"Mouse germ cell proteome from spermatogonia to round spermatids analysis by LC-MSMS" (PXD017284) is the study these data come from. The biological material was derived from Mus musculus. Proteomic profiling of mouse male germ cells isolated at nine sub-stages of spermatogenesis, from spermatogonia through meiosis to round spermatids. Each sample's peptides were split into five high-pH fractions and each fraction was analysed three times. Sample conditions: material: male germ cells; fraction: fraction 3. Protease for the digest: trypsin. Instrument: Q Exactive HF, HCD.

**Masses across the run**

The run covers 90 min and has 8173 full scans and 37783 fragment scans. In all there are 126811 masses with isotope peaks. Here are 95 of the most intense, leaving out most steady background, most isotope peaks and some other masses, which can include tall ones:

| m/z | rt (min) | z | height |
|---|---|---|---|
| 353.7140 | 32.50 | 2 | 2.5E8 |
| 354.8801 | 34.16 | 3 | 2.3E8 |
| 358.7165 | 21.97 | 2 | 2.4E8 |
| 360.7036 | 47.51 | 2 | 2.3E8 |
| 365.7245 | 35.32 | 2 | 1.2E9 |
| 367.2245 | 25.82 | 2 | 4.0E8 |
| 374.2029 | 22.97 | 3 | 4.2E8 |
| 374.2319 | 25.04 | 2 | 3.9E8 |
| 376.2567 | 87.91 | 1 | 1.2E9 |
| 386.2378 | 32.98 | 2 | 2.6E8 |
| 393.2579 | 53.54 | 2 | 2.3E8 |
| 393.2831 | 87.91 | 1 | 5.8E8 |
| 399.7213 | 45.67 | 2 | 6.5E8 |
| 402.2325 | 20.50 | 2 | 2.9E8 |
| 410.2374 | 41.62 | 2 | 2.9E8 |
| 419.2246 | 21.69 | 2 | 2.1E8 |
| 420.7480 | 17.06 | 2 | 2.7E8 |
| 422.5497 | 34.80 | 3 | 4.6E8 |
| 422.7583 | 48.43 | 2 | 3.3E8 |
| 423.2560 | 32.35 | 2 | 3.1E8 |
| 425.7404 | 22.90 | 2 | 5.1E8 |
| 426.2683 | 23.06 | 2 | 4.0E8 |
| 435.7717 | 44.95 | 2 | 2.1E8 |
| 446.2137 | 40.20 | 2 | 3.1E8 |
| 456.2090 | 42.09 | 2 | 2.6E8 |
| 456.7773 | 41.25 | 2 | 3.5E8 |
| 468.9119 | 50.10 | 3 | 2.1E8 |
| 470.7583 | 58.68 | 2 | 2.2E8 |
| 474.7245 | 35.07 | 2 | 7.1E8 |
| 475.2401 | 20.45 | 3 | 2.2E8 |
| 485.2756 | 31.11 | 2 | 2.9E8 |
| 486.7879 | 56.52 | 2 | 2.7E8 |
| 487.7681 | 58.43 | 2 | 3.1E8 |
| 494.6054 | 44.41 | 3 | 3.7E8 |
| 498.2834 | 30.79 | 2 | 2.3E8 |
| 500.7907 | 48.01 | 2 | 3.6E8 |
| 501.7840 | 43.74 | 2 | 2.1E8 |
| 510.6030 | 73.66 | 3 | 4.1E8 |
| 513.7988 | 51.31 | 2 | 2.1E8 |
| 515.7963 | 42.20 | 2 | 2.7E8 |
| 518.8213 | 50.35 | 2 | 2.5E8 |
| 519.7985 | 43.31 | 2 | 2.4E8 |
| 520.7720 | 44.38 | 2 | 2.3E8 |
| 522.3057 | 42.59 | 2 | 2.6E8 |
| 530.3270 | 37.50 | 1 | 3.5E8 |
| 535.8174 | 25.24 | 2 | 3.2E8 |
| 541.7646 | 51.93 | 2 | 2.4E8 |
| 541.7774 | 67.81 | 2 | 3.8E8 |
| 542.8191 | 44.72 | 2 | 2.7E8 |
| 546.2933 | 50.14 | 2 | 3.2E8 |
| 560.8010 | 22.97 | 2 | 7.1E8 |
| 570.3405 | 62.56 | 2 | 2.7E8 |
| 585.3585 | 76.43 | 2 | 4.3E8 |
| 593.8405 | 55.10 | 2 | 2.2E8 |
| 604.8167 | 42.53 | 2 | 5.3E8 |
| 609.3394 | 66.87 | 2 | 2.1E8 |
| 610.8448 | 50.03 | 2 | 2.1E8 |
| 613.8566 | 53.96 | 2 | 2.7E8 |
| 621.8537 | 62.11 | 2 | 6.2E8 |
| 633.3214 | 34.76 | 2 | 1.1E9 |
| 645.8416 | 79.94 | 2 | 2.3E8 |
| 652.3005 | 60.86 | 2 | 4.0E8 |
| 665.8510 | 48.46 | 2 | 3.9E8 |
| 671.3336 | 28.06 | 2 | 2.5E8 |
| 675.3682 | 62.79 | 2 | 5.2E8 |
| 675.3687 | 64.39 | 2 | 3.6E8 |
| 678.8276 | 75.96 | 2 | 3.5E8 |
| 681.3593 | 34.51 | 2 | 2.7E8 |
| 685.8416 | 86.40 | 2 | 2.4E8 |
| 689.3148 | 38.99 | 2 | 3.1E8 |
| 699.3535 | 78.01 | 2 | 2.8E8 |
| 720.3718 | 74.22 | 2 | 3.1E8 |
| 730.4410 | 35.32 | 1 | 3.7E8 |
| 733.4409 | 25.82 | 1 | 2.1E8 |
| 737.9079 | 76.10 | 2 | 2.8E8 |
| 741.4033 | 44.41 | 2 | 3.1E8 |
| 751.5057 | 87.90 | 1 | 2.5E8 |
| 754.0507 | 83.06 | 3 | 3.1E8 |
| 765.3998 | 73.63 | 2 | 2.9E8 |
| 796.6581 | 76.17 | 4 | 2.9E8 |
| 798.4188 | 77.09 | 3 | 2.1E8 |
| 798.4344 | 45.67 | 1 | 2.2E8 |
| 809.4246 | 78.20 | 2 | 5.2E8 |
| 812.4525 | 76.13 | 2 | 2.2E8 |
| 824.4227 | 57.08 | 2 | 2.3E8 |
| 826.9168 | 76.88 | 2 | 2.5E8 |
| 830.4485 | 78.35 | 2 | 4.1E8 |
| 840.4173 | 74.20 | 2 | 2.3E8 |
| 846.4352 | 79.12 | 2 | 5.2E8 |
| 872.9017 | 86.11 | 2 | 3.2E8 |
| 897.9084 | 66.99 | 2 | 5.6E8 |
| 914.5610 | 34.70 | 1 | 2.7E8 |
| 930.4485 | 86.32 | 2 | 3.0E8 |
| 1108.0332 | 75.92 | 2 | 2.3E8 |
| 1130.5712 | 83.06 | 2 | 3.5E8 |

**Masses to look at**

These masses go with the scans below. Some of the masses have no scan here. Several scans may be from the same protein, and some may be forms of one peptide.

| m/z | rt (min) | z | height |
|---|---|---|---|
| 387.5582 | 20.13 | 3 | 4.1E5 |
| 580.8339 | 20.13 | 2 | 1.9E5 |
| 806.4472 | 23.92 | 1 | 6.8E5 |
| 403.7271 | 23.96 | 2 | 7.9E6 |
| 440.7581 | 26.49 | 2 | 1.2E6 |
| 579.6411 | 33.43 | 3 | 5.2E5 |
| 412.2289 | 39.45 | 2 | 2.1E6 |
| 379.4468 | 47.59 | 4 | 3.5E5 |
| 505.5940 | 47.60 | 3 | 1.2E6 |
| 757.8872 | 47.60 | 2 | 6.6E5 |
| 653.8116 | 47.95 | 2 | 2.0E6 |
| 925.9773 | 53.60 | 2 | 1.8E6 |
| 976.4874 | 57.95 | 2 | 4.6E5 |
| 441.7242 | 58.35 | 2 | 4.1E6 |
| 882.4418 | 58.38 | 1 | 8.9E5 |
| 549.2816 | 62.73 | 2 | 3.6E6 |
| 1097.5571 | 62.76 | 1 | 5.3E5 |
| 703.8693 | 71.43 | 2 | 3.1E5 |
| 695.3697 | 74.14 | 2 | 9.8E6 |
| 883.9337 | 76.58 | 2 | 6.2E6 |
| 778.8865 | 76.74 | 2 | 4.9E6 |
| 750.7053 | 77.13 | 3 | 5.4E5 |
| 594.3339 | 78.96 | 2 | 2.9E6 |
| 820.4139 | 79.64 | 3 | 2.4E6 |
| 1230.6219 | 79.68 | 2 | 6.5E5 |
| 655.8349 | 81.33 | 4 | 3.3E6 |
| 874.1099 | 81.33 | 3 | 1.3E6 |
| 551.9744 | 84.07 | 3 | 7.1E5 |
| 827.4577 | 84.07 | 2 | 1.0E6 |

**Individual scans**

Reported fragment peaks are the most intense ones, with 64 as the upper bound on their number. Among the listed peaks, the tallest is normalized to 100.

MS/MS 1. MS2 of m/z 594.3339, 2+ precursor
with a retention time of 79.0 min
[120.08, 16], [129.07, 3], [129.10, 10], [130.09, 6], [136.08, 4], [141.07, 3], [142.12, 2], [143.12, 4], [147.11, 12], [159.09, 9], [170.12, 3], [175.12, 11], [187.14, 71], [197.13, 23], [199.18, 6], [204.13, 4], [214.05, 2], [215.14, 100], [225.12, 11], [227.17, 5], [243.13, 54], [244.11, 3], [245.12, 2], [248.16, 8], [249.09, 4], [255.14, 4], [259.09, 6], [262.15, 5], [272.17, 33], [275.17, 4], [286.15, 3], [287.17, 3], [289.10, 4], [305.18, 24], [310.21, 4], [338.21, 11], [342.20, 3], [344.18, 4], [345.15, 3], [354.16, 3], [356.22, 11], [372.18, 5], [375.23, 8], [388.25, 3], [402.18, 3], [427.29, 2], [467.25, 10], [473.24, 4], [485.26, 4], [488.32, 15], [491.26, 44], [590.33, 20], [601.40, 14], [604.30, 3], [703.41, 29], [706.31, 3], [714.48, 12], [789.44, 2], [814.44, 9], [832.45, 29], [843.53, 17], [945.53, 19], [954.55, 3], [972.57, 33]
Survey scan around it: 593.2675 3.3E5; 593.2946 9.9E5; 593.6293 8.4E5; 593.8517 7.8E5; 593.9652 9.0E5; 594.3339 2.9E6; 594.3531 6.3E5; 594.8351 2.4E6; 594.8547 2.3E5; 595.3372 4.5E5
Annotation:
ion	m/z
y1-H2O	129.10
y1-NH3	130.09
y1	147.11
immonium W	159.09
int LL-CO	199.18
a2	215.14
b2-H2O	225.12
int LL	227.17
b2	243.13
int WG	244.11
y2	248.16
int VW	286.15
y3-H2O	287.17
y3	305.18
b3-H2O	338.21
int ELV	342.20
int WGT	345.15
b3	356.22
b4-H2O	467.25
b4	485.26
y4	491.26
y5	590.33
y6	703.41
y7-H2O	814.44
y7	832.45
y8	945.53
Peptide: ELLELVWGTK
Reliability: 99%

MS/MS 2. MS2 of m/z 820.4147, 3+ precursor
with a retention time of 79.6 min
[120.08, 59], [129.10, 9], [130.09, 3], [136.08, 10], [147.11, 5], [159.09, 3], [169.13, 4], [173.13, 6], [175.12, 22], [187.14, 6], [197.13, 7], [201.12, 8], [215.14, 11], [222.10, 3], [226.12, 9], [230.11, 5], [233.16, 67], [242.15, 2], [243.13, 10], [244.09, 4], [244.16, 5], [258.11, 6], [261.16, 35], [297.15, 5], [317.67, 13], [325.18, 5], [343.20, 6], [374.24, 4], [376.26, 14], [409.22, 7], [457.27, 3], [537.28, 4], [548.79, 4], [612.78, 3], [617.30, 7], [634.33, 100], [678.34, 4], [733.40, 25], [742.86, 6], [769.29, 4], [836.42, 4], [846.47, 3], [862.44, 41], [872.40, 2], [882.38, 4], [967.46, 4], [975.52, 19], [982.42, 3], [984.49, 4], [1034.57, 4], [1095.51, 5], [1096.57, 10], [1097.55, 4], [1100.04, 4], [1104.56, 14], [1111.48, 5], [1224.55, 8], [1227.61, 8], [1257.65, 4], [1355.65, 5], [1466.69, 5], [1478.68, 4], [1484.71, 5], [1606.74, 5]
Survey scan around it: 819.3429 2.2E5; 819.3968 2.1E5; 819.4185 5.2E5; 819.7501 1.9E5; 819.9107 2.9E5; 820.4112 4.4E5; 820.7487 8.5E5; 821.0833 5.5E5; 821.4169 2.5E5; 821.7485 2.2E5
Annotation:
ion	m/z
immonium F	120.08
immonium Y	136.08
int VP-CO	169.13
y1	175.12
int LT-CO	187.14
int VP	197.13
int LT	215.14
int PQ	226.12
int TQ	230.11
a2	233.16
int QL	242.15
int EL	243.13
int QD	244.09
int QE	258.11
b2	261.16
int PQA	297.15
y5^2	317.67
int VPQ	325.18
int LTQ	343.20
b3	374.24
y3	409.22
b4-H2O	457.27
y4	537.28
b9^2	548.79
y5-NH3	617.30
y5	634.33
b11^2	678.34
y6	733.40
b12^2	742.86
y7	862.44
y14^2	872.40
y8	975.52
b9	1096.57
y18^2	1100.04
y9	1104.56
b10	1227.61
b11	1355.65
b12-H2O	1466.69
y12	1478.68
b12	1484.71
y13	1606.74
Peptide: FILTQLHQDMQELEVPQAYR
Reliability: 99%

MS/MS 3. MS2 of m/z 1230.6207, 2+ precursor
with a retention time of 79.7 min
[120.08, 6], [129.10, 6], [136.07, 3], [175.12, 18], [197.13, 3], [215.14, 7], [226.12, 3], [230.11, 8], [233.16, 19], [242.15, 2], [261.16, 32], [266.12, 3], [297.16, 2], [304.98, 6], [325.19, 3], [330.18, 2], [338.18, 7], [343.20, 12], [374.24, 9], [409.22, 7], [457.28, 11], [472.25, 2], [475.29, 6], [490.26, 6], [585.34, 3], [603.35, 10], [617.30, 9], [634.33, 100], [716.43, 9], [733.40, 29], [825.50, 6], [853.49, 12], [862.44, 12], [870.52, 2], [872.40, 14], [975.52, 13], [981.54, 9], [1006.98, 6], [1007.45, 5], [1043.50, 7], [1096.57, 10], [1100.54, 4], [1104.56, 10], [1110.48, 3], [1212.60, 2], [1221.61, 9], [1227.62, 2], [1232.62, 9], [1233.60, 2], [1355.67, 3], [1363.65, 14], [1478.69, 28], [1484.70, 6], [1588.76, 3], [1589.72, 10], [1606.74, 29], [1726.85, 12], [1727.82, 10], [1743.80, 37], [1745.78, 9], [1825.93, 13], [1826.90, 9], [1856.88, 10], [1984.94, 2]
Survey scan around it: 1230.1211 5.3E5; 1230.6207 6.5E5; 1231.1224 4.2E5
Annotation:
ion	m/z
immonium F	120.08
immonium Y	136.07
y1	175.12
int VP	197.13
int LT	215.14
int PQ	226.12
int TQ	230.11
a2	233.16
int QL	242.15
b2	261.16
int HQ	266.12
int PQA	297.16
int VPQ	325.19
y2	338.18
int LTQ	343.20
b3	374.24
y3	409.22
b4-H2O	457.28
b4	475.29
b5-H2O	585.34
b5	603.35
y5-NH3	617.30
y5	634.33
b6	716.43
y6	733.40
a7	825.50
b7	853.49
y7	862.44
y14^2	872.40
y8	975.52
b8	981.54
y17^2	1043.50
b9	1096.57
y9	1104.56
prec-NH3^2	1221.61
b10	1227.62
y10	1232.62
b11	1355.67
y11	1363.65
y12	1478.69
b12	1484.70
y13-H2O	1588.76
y13-NH3	1589.72
y13	1606.74
b14	1726.85
y14	1743.80
b15	1825.93
y15	1856.88
y16	1984.94
Peptide: FILTQLHQDMQELEVPQAYR at M+1
Reliability: 99%

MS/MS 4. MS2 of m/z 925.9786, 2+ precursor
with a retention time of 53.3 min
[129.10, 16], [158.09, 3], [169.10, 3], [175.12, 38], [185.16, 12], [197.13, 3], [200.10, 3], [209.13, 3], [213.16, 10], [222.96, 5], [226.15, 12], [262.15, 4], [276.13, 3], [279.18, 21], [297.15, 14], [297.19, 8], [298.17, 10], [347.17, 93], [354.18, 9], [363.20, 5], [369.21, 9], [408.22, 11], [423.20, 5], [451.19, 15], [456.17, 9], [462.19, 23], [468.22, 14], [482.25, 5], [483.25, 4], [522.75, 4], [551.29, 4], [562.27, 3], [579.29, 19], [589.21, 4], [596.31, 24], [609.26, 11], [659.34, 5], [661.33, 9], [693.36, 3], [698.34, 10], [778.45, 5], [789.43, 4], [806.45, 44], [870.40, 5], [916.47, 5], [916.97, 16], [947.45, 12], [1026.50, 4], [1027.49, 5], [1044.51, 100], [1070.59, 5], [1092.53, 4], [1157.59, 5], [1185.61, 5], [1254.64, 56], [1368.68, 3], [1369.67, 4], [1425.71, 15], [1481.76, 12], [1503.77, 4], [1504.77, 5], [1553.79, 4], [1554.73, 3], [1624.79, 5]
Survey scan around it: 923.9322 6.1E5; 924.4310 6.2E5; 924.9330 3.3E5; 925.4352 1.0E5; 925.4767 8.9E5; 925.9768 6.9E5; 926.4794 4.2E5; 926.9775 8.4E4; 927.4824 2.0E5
Annotation:
ion	m/z
y1-NH3	158.09
int PA	169.10
y1	175.12
int AQ	200.10
b2-NH3	209.13
b2	226.15
b3-H2O	279.18
int PAQ	297.15
b3	297.19
y3	347.17
b4-NH3	408.22
y4	462.19
int PAQGN	468.22
y9^2	522.75
b6-NH3	579.29
b6	596.31
y5	609.26
b7	693.36
a8	778.45
b8-NH3	789.43
b8	806.45
prec-H2O^2	916.47
prec-NH3^2	916.97
y8	947.45
y9-H2O	1026.50
y9-NH3	1027.49
y9	1044.51
y10	1157.59
y11	1254.64
y12	1368.68
y12+i	1369.67
y13	1425.71
b14	1503.77
b14+i	1504.77
y15	1624.79
Peptide: KPAQGNPLPPQIFN(deam)GDR at M+1
Reliability: 75%

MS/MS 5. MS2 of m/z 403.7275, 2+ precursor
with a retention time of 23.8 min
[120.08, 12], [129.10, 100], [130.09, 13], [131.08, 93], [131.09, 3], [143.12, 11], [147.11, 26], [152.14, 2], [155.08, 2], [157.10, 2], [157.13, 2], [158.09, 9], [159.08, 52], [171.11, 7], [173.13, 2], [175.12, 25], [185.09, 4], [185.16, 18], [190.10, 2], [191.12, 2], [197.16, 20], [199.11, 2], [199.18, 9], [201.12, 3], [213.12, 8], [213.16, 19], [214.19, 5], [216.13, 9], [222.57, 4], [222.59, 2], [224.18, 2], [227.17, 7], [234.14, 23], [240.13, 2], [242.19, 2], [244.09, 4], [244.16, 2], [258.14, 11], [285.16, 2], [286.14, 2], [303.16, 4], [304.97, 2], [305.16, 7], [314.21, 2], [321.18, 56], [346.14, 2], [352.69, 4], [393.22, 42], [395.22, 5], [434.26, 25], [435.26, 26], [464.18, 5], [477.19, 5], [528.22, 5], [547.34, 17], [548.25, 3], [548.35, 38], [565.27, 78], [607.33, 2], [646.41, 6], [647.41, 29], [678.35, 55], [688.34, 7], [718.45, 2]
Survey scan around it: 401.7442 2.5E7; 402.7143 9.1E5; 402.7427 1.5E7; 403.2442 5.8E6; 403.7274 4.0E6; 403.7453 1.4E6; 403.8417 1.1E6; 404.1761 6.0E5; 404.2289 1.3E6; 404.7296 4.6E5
Annotation:
ion	m/z
immonium F	120.08
y1-NH3	158.09
y1	175.12
b4-NH3^2	199.11
a2	214.19
b2-H2O	224.18
b2	242.19
int GDA	244.09
int IGD	286.14
y2-NH3	305.16
y3	393.22
prec-NH3^2	395.22
y5	565.27
y6	678.35
Peptide: KIGDAFR
Reliability: 95%

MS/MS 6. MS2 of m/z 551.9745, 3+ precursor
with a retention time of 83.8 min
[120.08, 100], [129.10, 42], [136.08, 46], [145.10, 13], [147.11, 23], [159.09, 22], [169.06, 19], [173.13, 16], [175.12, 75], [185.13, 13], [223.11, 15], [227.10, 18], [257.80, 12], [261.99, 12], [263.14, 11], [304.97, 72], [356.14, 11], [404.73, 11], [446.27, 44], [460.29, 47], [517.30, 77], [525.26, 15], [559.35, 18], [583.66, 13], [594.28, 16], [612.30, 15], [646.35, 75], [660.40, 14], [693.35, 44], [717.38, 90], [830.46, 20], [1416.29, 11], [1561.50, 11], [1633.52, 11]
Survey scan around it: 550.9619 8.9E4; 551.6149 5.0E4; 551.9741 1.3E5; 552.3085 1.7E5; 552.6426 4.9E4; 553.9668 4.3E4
Annotation:
ion	m/z
y1	175.12
int LA	185.13
y4	446.27
y5	517.30
b5	525.26
b6-H2O	594.28
b6	612.30
y6	646.35
b7-H2O	693.35
y7	717.38
y8	830.46
Peptide: NPIEASVLLAEASLAR
Reliability: 99%

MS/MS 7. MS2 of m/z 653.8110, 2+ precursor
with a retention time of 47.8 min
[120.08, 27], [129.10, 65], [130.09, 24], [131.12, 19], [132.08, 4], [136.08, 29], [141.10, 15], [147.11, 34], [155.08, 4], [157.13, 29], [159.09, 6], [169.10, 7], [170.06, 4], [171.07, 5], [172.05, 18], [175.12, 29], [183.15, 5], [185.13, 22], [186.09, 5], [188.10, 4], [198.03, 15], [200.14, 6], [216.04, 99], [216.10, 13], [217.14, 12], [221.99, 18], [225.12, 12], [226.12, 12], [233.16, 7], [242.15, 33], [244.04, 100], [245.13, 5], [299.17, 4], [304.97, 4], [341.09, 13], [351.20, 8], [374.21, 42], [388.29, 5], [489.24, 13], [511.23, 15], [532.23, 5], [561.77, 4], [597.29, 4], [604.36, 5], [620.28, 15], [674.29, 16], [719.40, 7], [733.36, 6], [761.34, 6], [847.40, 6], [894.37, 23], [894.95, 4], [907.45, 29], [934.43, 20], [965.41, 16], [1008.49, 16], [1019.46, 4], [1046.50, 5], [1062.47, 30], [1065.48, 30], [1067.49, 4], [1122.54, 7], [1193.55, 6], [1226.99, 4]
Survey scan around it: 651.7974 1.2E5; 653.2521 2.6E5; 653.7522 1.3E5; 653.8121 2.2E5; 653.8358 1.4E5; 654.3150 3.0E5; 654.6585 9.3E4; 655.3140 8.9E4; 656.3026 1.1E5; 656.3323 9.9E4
Annotation:
ion	m/z
y1	175.12
b2-NH3	225.12
b2	242.15
y3	374.21
y4	489.24
y5	620.28
y6	733.36
y7	847.40
y8	934.43
y9	1065.48
y10	1193.55
Peptide: IQMSNLMN(deam)QAR
Reliability: 98%

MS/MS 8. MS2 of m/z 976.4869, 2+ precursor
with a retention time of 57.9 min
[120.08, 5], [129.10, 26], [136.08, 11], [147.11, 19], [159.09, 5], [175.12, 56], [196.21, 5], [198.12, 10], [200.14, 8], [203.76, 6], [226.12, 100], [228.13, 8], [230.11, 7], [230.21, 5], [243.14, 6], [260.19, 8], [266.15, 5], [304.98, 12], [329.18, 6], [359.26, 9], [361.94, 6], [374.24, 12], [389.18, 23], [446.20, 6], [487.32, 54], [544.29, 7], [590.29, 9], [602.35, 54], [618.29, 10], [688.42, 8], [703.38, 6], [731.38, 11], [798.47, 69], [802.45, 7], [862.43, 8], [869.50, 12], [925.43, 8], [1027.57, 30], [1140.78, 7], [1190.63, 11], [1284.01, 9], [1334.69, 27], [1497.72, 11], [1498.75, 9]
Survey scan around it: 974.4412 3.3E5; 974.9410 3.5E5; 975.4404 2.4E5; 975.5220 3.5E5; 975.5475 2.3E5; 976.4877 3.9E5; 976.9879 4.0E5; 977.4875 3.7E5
Annotation:
ion	m/z
y1-H2O	129.10
immonium Y	136.08
y1	147.11
int PQ-CO	198.12
int LN-CO	200.14
int PQ	226.12
int LN	228.13
b3	230.11
y2	260.19
y3	374.24
int PQY	389.18
int PQYG	446.20
y4	487.32
a6	590.29
y5	602.35
b6	618.29
y7	798.47
y8	869.50
y10	1027.57
y11	1190.63
y13	1334.69
Peptide: TGAPQYGSYGTAPVN(deam)LNIK
Reliability: 99%

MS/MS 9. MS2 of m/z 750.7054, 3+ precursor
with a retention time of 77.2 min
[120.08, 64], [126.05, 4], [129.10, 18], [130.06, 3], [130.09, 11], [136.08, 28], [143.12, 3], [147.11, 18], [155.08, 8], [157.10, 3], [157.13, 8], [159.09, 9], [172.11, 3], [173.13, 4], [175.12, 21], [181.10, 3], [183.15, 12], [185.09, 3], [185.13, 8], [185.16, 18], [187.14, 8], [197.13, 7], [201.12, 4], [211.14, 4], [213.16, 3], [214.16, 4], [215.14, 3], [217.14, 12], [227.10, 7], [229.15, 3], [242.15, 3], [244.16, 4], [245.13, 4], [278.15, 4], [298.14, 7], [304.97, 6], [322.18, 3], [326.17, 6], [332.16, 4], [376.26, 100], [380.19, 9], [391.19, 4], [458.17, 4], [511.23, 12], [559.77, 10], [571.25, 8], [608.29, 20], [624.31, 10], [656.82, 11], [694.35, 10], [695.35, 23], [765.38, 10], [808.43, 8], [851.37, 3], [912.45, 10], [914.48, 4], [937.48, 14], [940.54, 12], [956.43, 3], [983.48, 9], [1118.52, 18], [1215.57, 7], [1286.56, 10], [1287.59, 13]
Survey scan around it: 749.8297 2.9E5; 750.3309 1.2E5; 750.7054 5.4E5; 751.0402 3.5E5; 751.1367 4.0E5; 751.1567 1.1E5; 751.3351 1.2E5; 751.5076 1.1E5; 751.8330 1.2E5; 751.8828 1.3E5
Annotation:
ion	m/z
y1-H2O	129.10
y2-NH3^2	130.06
y1-NH3	130.09
y1	147.11
immonium W	159.09
a2	215.14
b3	380.19
b4	511.23
y9^2	559.77
y10^2	608.29
b5	624.31
y11^2	656.82
b6	695.35
b7	808.43
y6	851.37
b8	937.48
y9	1118.52
y10	1215.57
Peptide: ELHMLAIEPPPGITC(cam)WQEK at M+1
Reliability: 98%

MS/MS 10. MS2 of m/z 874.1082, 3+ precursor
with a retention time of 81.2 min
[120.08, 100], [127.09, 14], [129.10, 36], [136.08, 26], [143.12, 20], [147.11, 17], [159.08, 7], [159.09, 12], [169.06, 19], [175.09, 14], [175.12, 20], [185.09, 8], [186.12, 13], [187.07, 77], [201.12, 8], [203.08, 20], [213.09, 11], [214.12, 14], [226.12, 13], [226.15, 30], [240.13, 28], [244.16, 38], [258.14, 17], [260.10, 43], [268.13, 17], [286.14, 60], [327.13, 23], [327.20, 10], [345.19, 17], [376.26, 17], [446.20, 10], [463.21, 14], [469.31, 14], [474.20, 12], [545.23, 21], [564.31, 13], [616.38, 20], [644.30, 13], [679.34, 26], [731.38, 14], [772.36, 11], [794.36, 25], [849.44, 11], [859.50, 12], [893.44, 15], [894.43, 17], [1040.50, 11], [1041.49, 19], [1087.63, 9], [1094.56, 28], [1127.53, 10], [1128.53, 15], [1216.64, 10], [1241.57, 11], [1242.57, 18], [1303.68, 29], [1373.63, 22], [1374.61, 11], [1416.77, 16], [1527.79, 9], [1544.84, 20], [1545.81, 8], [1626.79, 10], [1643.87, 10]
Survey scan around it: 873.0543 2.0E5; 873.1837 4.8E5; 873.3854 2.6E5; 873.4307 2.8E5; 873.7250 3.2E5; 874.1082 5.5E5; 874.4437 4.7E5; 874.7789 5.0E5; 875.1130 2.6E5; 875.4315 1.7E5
Annotation:
ion	m/z
immonium F	120.08
y1-H2O	129.10
y1	147.11
a2	159.08
b2-H2O	169.06
int PD-CO	185.09
b2	187.07
int IS	201.12
int PD	213.09
y2-H2O	226.15
y2	244.16
a3	258.14
b3-H2O	268.13
b3	286.14
int PDN	327.13
y4	469.31
int FPDN	474.20
int PDNFA	545.23
y5	616.38
int PDNFAV	644.30
y7	859.50
y9	1087.63
y19^2	1094.56
y10	1216.64
y11	1303.68
y12	1416.77
y13-NH3	1527.79
y13	1544.84
y14	1643.87
Peptide: EGVFPDNFAVQISELDKDFPKPK
Reliability: 99%

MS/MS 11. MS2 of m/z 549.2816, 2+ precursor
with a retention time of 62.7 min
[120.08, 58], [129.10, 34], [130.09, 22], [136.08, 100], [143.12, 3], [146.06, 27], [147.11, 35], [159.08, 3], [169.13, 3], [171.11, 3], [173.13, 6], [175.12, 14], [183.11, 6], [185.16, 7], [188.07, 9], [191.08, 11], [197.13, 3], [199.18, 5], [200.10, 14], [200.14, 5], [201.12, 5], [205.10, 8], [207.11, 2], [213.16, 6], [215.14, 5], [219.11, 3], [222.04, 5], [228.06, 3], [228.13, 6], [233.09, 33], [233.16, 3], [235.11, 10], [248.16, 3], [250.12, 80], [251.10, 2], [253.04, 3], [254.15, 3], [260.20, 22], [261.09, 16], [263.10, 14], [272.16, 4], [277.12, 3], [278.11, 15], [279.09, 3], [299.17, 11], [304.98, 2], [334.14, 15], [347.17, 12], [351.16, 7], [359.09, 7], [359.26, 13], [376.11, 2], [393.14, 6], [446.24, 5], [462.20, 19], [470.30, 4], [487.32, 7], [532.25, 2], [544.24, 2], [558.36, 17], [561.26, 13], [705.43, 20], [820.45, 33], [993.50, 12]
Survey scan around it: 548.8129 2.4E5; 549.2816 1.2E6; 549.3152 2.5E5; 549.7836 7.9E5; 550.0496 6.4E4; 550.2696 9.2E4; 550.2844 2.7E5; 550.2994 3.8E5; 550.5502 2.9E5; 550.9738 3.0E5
Annotation:
ion	m/z
immonium F	120.08
y1-H2O	129.10
y1-NH3	130.09
immonium Y	136.08
y1	147.11
int VL-CO	185.16
int AQ	200.10
int QV-CO	200.14
int VL	213.16
int FA	219.11
int QV	228.13
int DF-CO	235.11
a2	250.12
y2	260.20
b2-NH3	261.09
int DF	263.10
b2	278.11
int YD	279.09
int AQV	299.17
int DFA	334.14
int FAQ	347.17
y3	359.26
b3-NH3	376.11
b3	393.14
int FAQV	446.24
int DFAQ	462.20
y4-NH3	470.30
y4	487.32
y5	558.36
y6	705.43
y7	820.45
Peptide: NYDFAQVLK
Reliability: 99%

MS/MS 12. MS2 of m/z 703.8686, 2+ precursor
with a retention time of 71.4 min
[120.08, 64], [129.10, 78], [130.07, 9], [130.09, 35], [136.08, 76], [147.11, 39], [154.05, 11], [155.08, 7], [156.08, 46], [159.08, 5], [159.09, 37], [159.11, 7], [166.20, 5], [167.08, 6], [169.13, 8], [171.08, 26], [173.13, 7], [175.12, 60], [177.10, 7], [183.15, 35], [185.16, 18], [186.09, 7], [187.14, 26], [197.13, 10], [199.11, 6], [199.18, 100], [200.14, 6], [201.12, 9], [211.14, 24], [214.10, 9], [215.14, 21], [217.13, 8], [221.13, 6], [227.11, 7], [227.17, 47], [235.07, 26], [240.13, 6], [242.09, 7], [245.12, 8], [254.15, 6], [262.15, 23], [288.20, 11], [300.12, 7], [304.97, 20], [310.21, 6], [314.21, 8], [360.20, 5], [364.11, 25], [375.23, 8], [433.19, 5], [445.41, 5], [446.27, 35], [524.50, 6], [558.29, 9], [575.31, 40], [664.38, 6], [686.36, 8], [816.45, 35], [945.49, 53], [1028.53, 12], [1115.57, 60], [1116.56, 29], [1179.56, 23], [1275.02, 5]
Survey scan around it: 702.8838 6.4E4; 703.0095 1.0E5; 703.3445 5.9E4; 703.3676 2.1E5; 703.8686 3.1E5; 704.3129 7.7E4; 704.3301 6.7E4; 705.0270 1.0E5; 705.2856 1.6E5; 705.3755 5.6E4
Annotation:
ion	m/z
y1	175.12
a2	199.18
b2	227.17
y2-NH3	245.12
y2	262.15
b3	314.21
int SM(ox)E	364.11
y3	375.23
y4	446.27
y5-NH3	558.29
y5	575.31
y7	816.45
y8	945.49
y9-CH4SO	1028.53
y10	1179.56
Peptide: LLSM(ox)ELQEALSR at M+1
Reliability: 99%

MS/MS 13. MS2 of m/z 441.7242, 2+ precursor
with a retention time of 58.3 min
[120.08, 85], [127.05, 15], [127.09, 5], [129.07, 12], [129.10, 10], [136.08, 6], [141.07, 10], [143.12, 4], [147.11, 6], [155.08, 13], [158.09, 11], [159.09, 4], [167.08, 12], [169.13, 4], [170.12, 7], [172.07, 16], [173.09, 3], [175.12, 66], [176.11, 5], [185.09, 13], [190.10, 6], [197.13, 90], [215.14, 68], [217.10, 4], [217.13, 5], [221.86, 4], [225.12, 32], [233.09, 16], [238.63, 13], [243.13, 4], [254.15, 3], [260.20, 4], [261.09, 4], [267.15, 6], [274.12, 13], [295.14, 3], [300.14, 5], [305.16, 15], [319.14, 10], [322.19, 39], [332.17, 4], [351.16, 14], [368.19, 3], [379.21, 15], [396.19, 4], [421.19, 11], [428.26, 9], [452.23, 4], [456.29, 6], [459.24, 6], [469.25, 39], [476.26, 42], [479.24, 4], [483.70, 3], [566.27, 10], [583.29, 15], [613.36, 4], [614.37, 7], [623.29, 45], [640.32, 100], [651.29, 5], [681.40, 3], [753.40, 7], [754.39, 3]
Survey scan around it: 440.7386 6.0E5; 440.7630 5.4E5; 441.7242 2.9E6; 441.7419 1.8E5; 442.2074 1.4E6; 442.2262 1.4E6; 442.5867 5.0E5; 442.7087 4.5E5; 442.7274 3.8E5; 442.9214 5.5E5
Annotation:
ion	m/z
immonium F	120.08
y1-NH3	158.09
int GN	172.07
y1	175.12
a2	215.14
b2-H2O	225.12
b2	243.13
int FF-CO	267.15
int FF	295.14
y2-NH3	305.16
int GNF	319.14
y2	322.19
b4-H2O	396.19
y3-NH3	452.23
y3	469.25
y4-NH3	566.27
y4	583.29
y5-NH3	623.29
y5	640.32
y6	753.40
Peptide: ELGNFFR
Reliability: 99%

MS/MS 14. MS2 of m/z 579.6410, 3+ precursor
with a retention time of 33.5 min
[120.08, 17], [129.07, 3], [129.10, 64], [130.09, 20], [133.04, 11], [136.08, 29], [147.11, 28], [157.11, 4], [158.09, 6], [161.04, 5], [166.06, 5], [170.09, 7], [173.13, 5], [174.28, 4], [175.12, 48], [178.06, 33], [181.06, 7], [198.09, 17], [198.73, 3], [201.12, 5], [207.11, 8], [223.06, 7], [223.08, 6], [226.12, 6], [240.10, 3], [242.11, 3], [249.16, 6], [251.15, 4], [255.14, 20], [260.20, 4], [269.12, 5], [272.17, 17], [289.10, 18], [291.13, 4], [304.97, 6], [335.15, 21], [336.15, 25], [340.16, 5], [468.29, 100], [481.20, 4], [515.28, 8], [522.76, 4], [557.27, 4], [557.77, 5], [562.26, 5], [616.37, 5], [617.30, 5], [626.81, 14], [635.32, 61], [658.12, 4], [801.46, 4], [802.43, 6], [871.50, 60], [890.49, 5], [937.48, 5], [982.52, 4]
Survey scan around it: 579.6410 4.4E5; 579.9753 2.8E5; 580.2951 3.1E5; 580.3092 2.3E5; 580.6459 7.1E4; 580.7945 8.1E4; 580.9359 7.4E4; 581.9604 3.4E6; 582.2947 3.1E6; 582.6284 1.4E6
Annotation:
ion	m/z
immonium F	120.08
y1-H2O	157.11
y1-NH3	158.09
y1	175.12
int SPG	242.11
y2-NH3	255.14
y2	272.17
y4	468.29
b11-NH3^2	626.81
b11^2	635.32
y8	937.48
Peptide: RSPGVFRPEQDPVPR
Reliability: 90%

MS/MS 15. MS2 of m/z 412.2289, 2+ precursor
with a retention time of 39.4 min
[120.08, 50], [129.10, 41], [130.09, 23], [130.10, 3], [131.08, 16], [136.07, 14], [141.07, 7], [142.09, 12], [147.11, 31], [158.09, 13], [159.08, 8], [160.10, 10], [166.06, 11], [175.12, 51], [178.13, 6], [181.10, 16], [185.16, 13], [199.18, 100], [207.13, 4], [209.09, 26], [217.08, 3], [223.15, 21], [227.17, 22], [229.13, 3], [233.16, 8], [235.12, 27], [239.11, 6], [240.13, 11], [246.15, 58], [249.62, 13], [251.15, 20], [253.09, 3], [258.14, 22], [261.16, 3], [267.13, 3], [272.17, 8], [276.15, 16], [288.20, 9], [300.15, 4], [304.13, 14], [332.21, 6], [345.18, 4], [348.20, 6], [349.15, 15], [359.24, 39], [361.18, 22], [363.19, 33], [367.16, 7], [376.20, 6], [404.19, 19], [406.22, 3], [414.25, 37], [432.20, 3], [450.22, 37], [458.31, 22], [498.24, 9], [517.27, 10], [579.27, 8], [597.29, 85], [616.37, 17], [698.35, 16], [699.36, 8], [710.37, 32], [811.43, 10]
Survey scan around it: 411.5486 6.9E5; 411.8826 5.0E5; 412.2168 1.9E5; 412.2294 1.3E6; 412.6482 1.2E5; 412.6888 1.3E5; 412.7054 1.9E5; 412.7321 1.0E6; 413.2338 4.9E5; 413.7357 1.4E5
Annotation:
ion	m/z
immonium F	120.08
y1-H2O	129.10
y1-NH3	130.09
y1	147.11
a2	199.18
b2	227.17
y2-H2O	258.14
y2	276.15
y3-H2O	345.18
y3	363.19
y4-H2O	432.20
y4	450.22
y5-H2O	579.27
y5	597.29
y6	710.37
Peptide: LLFSSEK
Reliability: 99%

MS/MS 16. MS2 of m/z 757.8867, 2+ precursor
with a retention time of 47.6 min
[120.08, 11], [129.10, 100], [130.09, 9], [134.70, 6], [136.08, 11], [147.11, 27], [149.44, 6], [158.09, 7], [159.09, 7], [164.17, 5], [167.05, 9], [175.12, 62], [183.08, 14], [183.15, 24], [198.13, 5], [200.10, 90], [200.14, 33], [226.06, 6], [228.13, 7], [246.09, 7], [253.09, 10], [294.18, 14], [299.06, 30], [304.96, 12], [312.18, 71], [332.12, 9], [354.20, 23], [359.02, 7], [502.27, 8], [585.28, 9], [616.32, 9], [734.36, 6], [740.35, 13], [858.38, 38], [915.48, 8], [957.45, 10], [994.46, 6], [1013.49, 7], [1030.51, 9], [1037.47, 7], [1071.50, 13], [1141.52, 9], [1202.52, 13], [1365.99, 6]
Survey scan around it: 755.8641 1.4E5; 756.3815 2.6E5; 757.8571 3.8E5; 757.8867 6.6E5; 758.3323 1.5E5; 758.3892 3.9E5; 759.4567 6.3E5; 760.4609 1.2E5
Annotation:
ion	m/z
immonium F	120.08
y1-H2O	129.10
y1-NH3	130.09
y1	147.11
immonium W	159.09
y2	294.18
y4	502.27
y5	616.32
y7	915.48
b8	1013.49
y8	1030.51
Peptide: KVEQDLWNHAFK
Reliability: 90%

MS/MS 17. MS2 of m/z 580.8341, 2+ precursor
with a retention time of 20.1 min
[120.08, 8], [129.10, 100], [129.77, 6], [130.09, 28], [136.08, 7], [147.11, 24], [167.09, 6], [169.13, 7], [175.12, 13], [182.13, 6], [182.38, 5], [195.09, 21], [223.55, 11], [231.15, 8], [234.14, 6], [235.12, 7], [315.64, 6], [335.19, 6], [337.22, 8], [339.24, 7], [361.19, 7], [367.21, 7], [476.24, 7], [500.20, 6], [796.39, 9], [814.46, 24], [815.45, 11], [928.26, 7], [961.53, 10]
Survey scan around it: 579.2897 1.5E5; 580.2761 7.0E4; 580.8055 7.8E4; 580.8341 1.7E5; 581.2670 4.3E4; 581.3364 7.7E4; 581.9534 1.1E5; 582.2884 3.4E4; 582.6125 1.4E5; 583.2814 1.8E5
Annotation:
ion	m/z
immonium F	120.08
y1-H2O	129.10
y1-NH3	130.09
y1	147.11
b2-H2O	182.13
int PLK	339.24
y4	476.24
y7	814.46
y8	961.53
Peptide: KAFPLKAEEK
Reliability: 90%

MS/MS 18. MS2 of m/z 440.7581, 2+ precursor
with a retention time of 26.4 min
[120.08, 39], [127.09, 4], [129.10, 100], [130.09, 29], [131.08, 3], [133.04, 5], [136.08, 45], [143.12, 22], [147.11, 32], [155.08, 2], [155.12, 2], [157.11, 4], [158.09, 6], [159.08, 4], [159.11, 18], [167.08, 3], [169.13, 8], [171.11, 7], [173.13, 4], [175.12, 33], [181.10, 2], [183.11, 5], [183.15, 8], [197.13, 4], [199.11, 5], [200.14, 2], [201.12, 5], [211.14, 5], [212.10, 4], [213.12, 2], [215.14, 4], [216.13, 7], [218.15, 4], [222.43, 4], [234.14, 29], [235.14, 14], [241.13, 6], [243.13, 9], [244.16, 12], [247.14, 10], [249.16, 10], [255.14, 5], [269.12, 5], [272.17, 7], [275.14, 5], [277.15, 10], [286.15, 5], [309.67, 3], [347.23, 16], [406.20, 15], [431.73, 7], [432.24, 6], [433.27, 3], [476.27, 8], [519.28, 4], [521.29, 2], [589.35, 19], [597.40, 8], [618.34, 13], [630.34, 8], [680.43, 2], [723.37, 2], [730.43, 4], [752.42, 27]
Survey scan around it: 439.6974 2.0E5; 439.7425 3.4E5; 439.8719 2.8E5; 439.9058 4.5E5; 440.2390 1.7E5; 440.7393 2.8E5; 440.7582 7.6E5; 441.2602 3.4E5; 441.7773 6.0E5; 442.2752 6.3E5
Annotation:
ion	m/z
y1-H2O	129.10
y1-NH3	130.09
immonium Y	136.08
y1	147.11
y2-H2O	216.13
y2	234.14
b2-NH3	275.14
y3	347.23
int YLE	406.20
y4	476.27
int YLEL	519.28
y5	589.35
y6	752.42
Peptide: KYLELSK
Reliability: 99%

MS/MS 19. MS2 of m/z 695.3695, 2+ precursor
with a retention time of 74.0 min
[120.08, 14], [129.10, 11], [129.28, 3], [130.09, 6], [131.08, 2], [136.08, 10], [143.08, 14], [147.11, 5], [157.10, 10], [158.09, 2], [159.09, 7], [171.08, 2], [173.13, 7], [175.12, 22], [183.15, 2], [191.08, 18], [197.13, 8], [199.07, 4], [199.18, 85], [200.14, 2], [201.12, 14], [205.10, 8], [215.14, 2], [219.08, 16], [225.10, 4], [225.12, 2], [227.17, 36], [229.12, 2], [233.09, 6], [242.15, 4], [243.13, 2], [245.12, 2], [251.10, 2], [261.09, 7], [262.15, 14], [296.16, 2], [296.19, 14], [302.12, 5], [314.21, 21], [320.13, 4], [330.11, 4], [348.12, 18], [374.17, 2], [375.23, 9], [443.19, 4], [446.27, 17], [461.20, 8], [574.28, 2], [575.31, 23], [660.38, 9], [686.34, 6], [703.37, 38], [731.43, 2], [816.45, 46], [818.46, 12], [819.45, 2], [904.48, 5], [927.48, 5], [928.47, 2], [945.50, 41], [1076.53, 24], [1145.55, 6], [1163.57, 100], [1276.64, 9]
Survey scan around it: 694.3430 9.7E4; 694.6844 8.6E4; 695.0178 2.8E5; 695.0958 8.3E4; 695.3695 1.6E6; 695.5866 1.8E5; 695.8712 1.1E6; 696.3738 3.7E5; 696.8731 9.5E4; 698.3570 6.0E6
Annotation:
ion	m/z
y1-NH3	158.09
int LS-CO	173.13
y1	175.12
int SM-CO	191.08
a2	199.18
int LS	201.12
int EL-CO	215.14
int SM	219.08
int EL-H2O	225.12
b2	227.17
int ME-CO	233.09
int LQ	242.15
int EL	243.13
y2-NH3	245.12
int ME	261.09
y2	262.15
b3-H2O	296.19
b3	314.21
int SME-H2O	330.11
int SME	348.12
int MEL	374.17
y3	375.23
y4	446.27
int LSME	461.20
y5	575.31
y6-NH3	686.34
y6	703.37
y7	816.45
y8-H2O	927.48
y8-NH3	928.47
y8	945.50
y9	1076.53
y10-H2O	1145.55
y10	1163.57
y11	1276.64
Peptide: LLSMELQEALSR
Reliability: 99%

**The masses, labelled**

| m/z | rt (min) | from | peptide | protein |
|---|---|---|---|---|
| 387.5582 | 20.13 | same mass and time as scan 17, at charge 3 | KAFPLKAEEK | Cd2ap |
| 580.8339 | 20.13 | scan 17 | KAFPLKAEEK | Cd2ap |
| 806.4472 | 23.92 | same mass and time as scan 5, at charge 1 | KIGDAFR | Aldh7a1 |
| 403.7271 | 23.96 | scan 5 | KIGDAFR | Aldh7a1 |
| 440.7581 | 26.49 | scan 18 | KYLELSK | Pan2 |
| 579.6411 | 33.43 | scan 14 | RSPGVFRPEQDPVPR | Smg7 |
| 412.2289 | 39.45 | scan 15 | LLFSSEK | Mindy3 |
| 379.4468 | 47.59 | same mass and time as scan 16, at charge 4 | KVEQDLWNHAFK | Smg7 |
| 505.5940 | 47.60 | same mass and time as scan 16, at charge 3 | KVEQDLWNHAFK | Smg7 |
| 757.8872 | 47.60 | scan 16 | KVEQDLWNHAFK | Smg7 |
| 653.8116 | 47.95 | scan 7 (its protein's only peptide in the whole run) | IQMSNLMN(deam)QAR | Atp6v1e1 (rests on one peptide) |
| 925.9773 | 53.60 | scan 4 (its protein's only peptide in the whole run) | KPAQGNPLPPQIFN(deam)GDR at M+1 (uncertain) | Sh3bgrl2, if the peptide is right (rests on one peptide) |
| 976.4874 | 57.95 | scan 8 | TGAPQYGSYGTAPVN(deam)LNIK | Fip1l1 |
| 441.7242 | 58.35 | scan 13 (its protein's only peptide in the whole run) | ELGNFFR | Ogg1 (rests on one peptide) |
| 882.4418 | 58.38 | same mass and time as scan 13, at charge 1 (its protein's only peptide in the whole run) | ELGNFFR | Ogg1 (rests on one peptide) |
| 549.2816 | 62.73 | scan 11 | NYDFAQVLK | Pan2 |
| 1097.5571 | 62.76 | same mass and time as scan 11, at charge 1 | NYDFAQVLK | Pan2 |
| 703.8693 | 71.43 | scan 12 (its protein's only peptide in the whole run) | LLSM(ox)ELQEALSR at M+1 | Cnpy4 (rests on one peptide) |
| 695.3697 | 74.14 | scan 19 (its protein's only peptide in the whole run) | LLSMELQEALSR | Cnpy4 (rests on one peptide) |
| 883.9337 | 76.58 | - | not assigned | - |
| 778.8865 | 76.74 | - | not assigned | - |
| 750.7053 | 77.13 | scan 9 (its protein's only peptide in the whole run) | ELHMLAIEPPPGITC(cam)WQEK at M+1 | Ube2t (rests on one peptide) |
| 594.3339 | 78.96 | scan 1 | ELLELVWGTK | Mindy3 |
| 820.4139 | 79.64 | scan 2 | FILTQLHQDMQELEVPQAYR | Pan2 |
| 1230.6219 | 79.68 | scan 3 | FILTQLHQDMQELEVPQAYR at M+1 | Pan2 |
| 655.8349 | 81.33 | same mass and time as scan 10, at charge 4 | EGVFPDNFAVQISELDKDFPKPK | Cd2ap |
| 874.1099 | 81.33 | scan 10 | EGVFPDNFAVQISELDKDFPKPK | Cd2ap |
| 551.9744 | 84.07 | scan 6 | NPIEASVLLAEASLAR | Pan2 |
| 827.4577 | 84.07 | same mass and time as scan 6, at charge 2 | NPIEASVLLAEASLAR | Pan2 |

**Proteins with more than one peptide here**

- Scans 1 and 15: 2 peptides of Ubiquitin carboxyl-terminal hydrolase MINDY-3 (Mindy3, Q9CV28). These scans cover residues 7-16 and 65-71 of its 444 residues.
- Scans 2, 3, 6, 11 and 18: 4 peptides of PAN2-PAN3 deadenylation complex catalytic subunit Pan2 (Pan2, Q8BGF7). These scans cover residues 618-637, 692-700, 935-950 and 1148-1154 of its 1200 residues.
- Scans 10 and 17: 2 peptides of CD2-associated protein (Cd2ap, Q9JLQ0). These scans cover residues 317-339 and 360-369 of its 637 residues.
- Scans 14 and 16: 2 peptides of Nonsense-mediated mRNA decay factor SMG7 (Smg7, Q5RJH6). These scans cover residues 55-66 and 847-861 of its 1138 residues.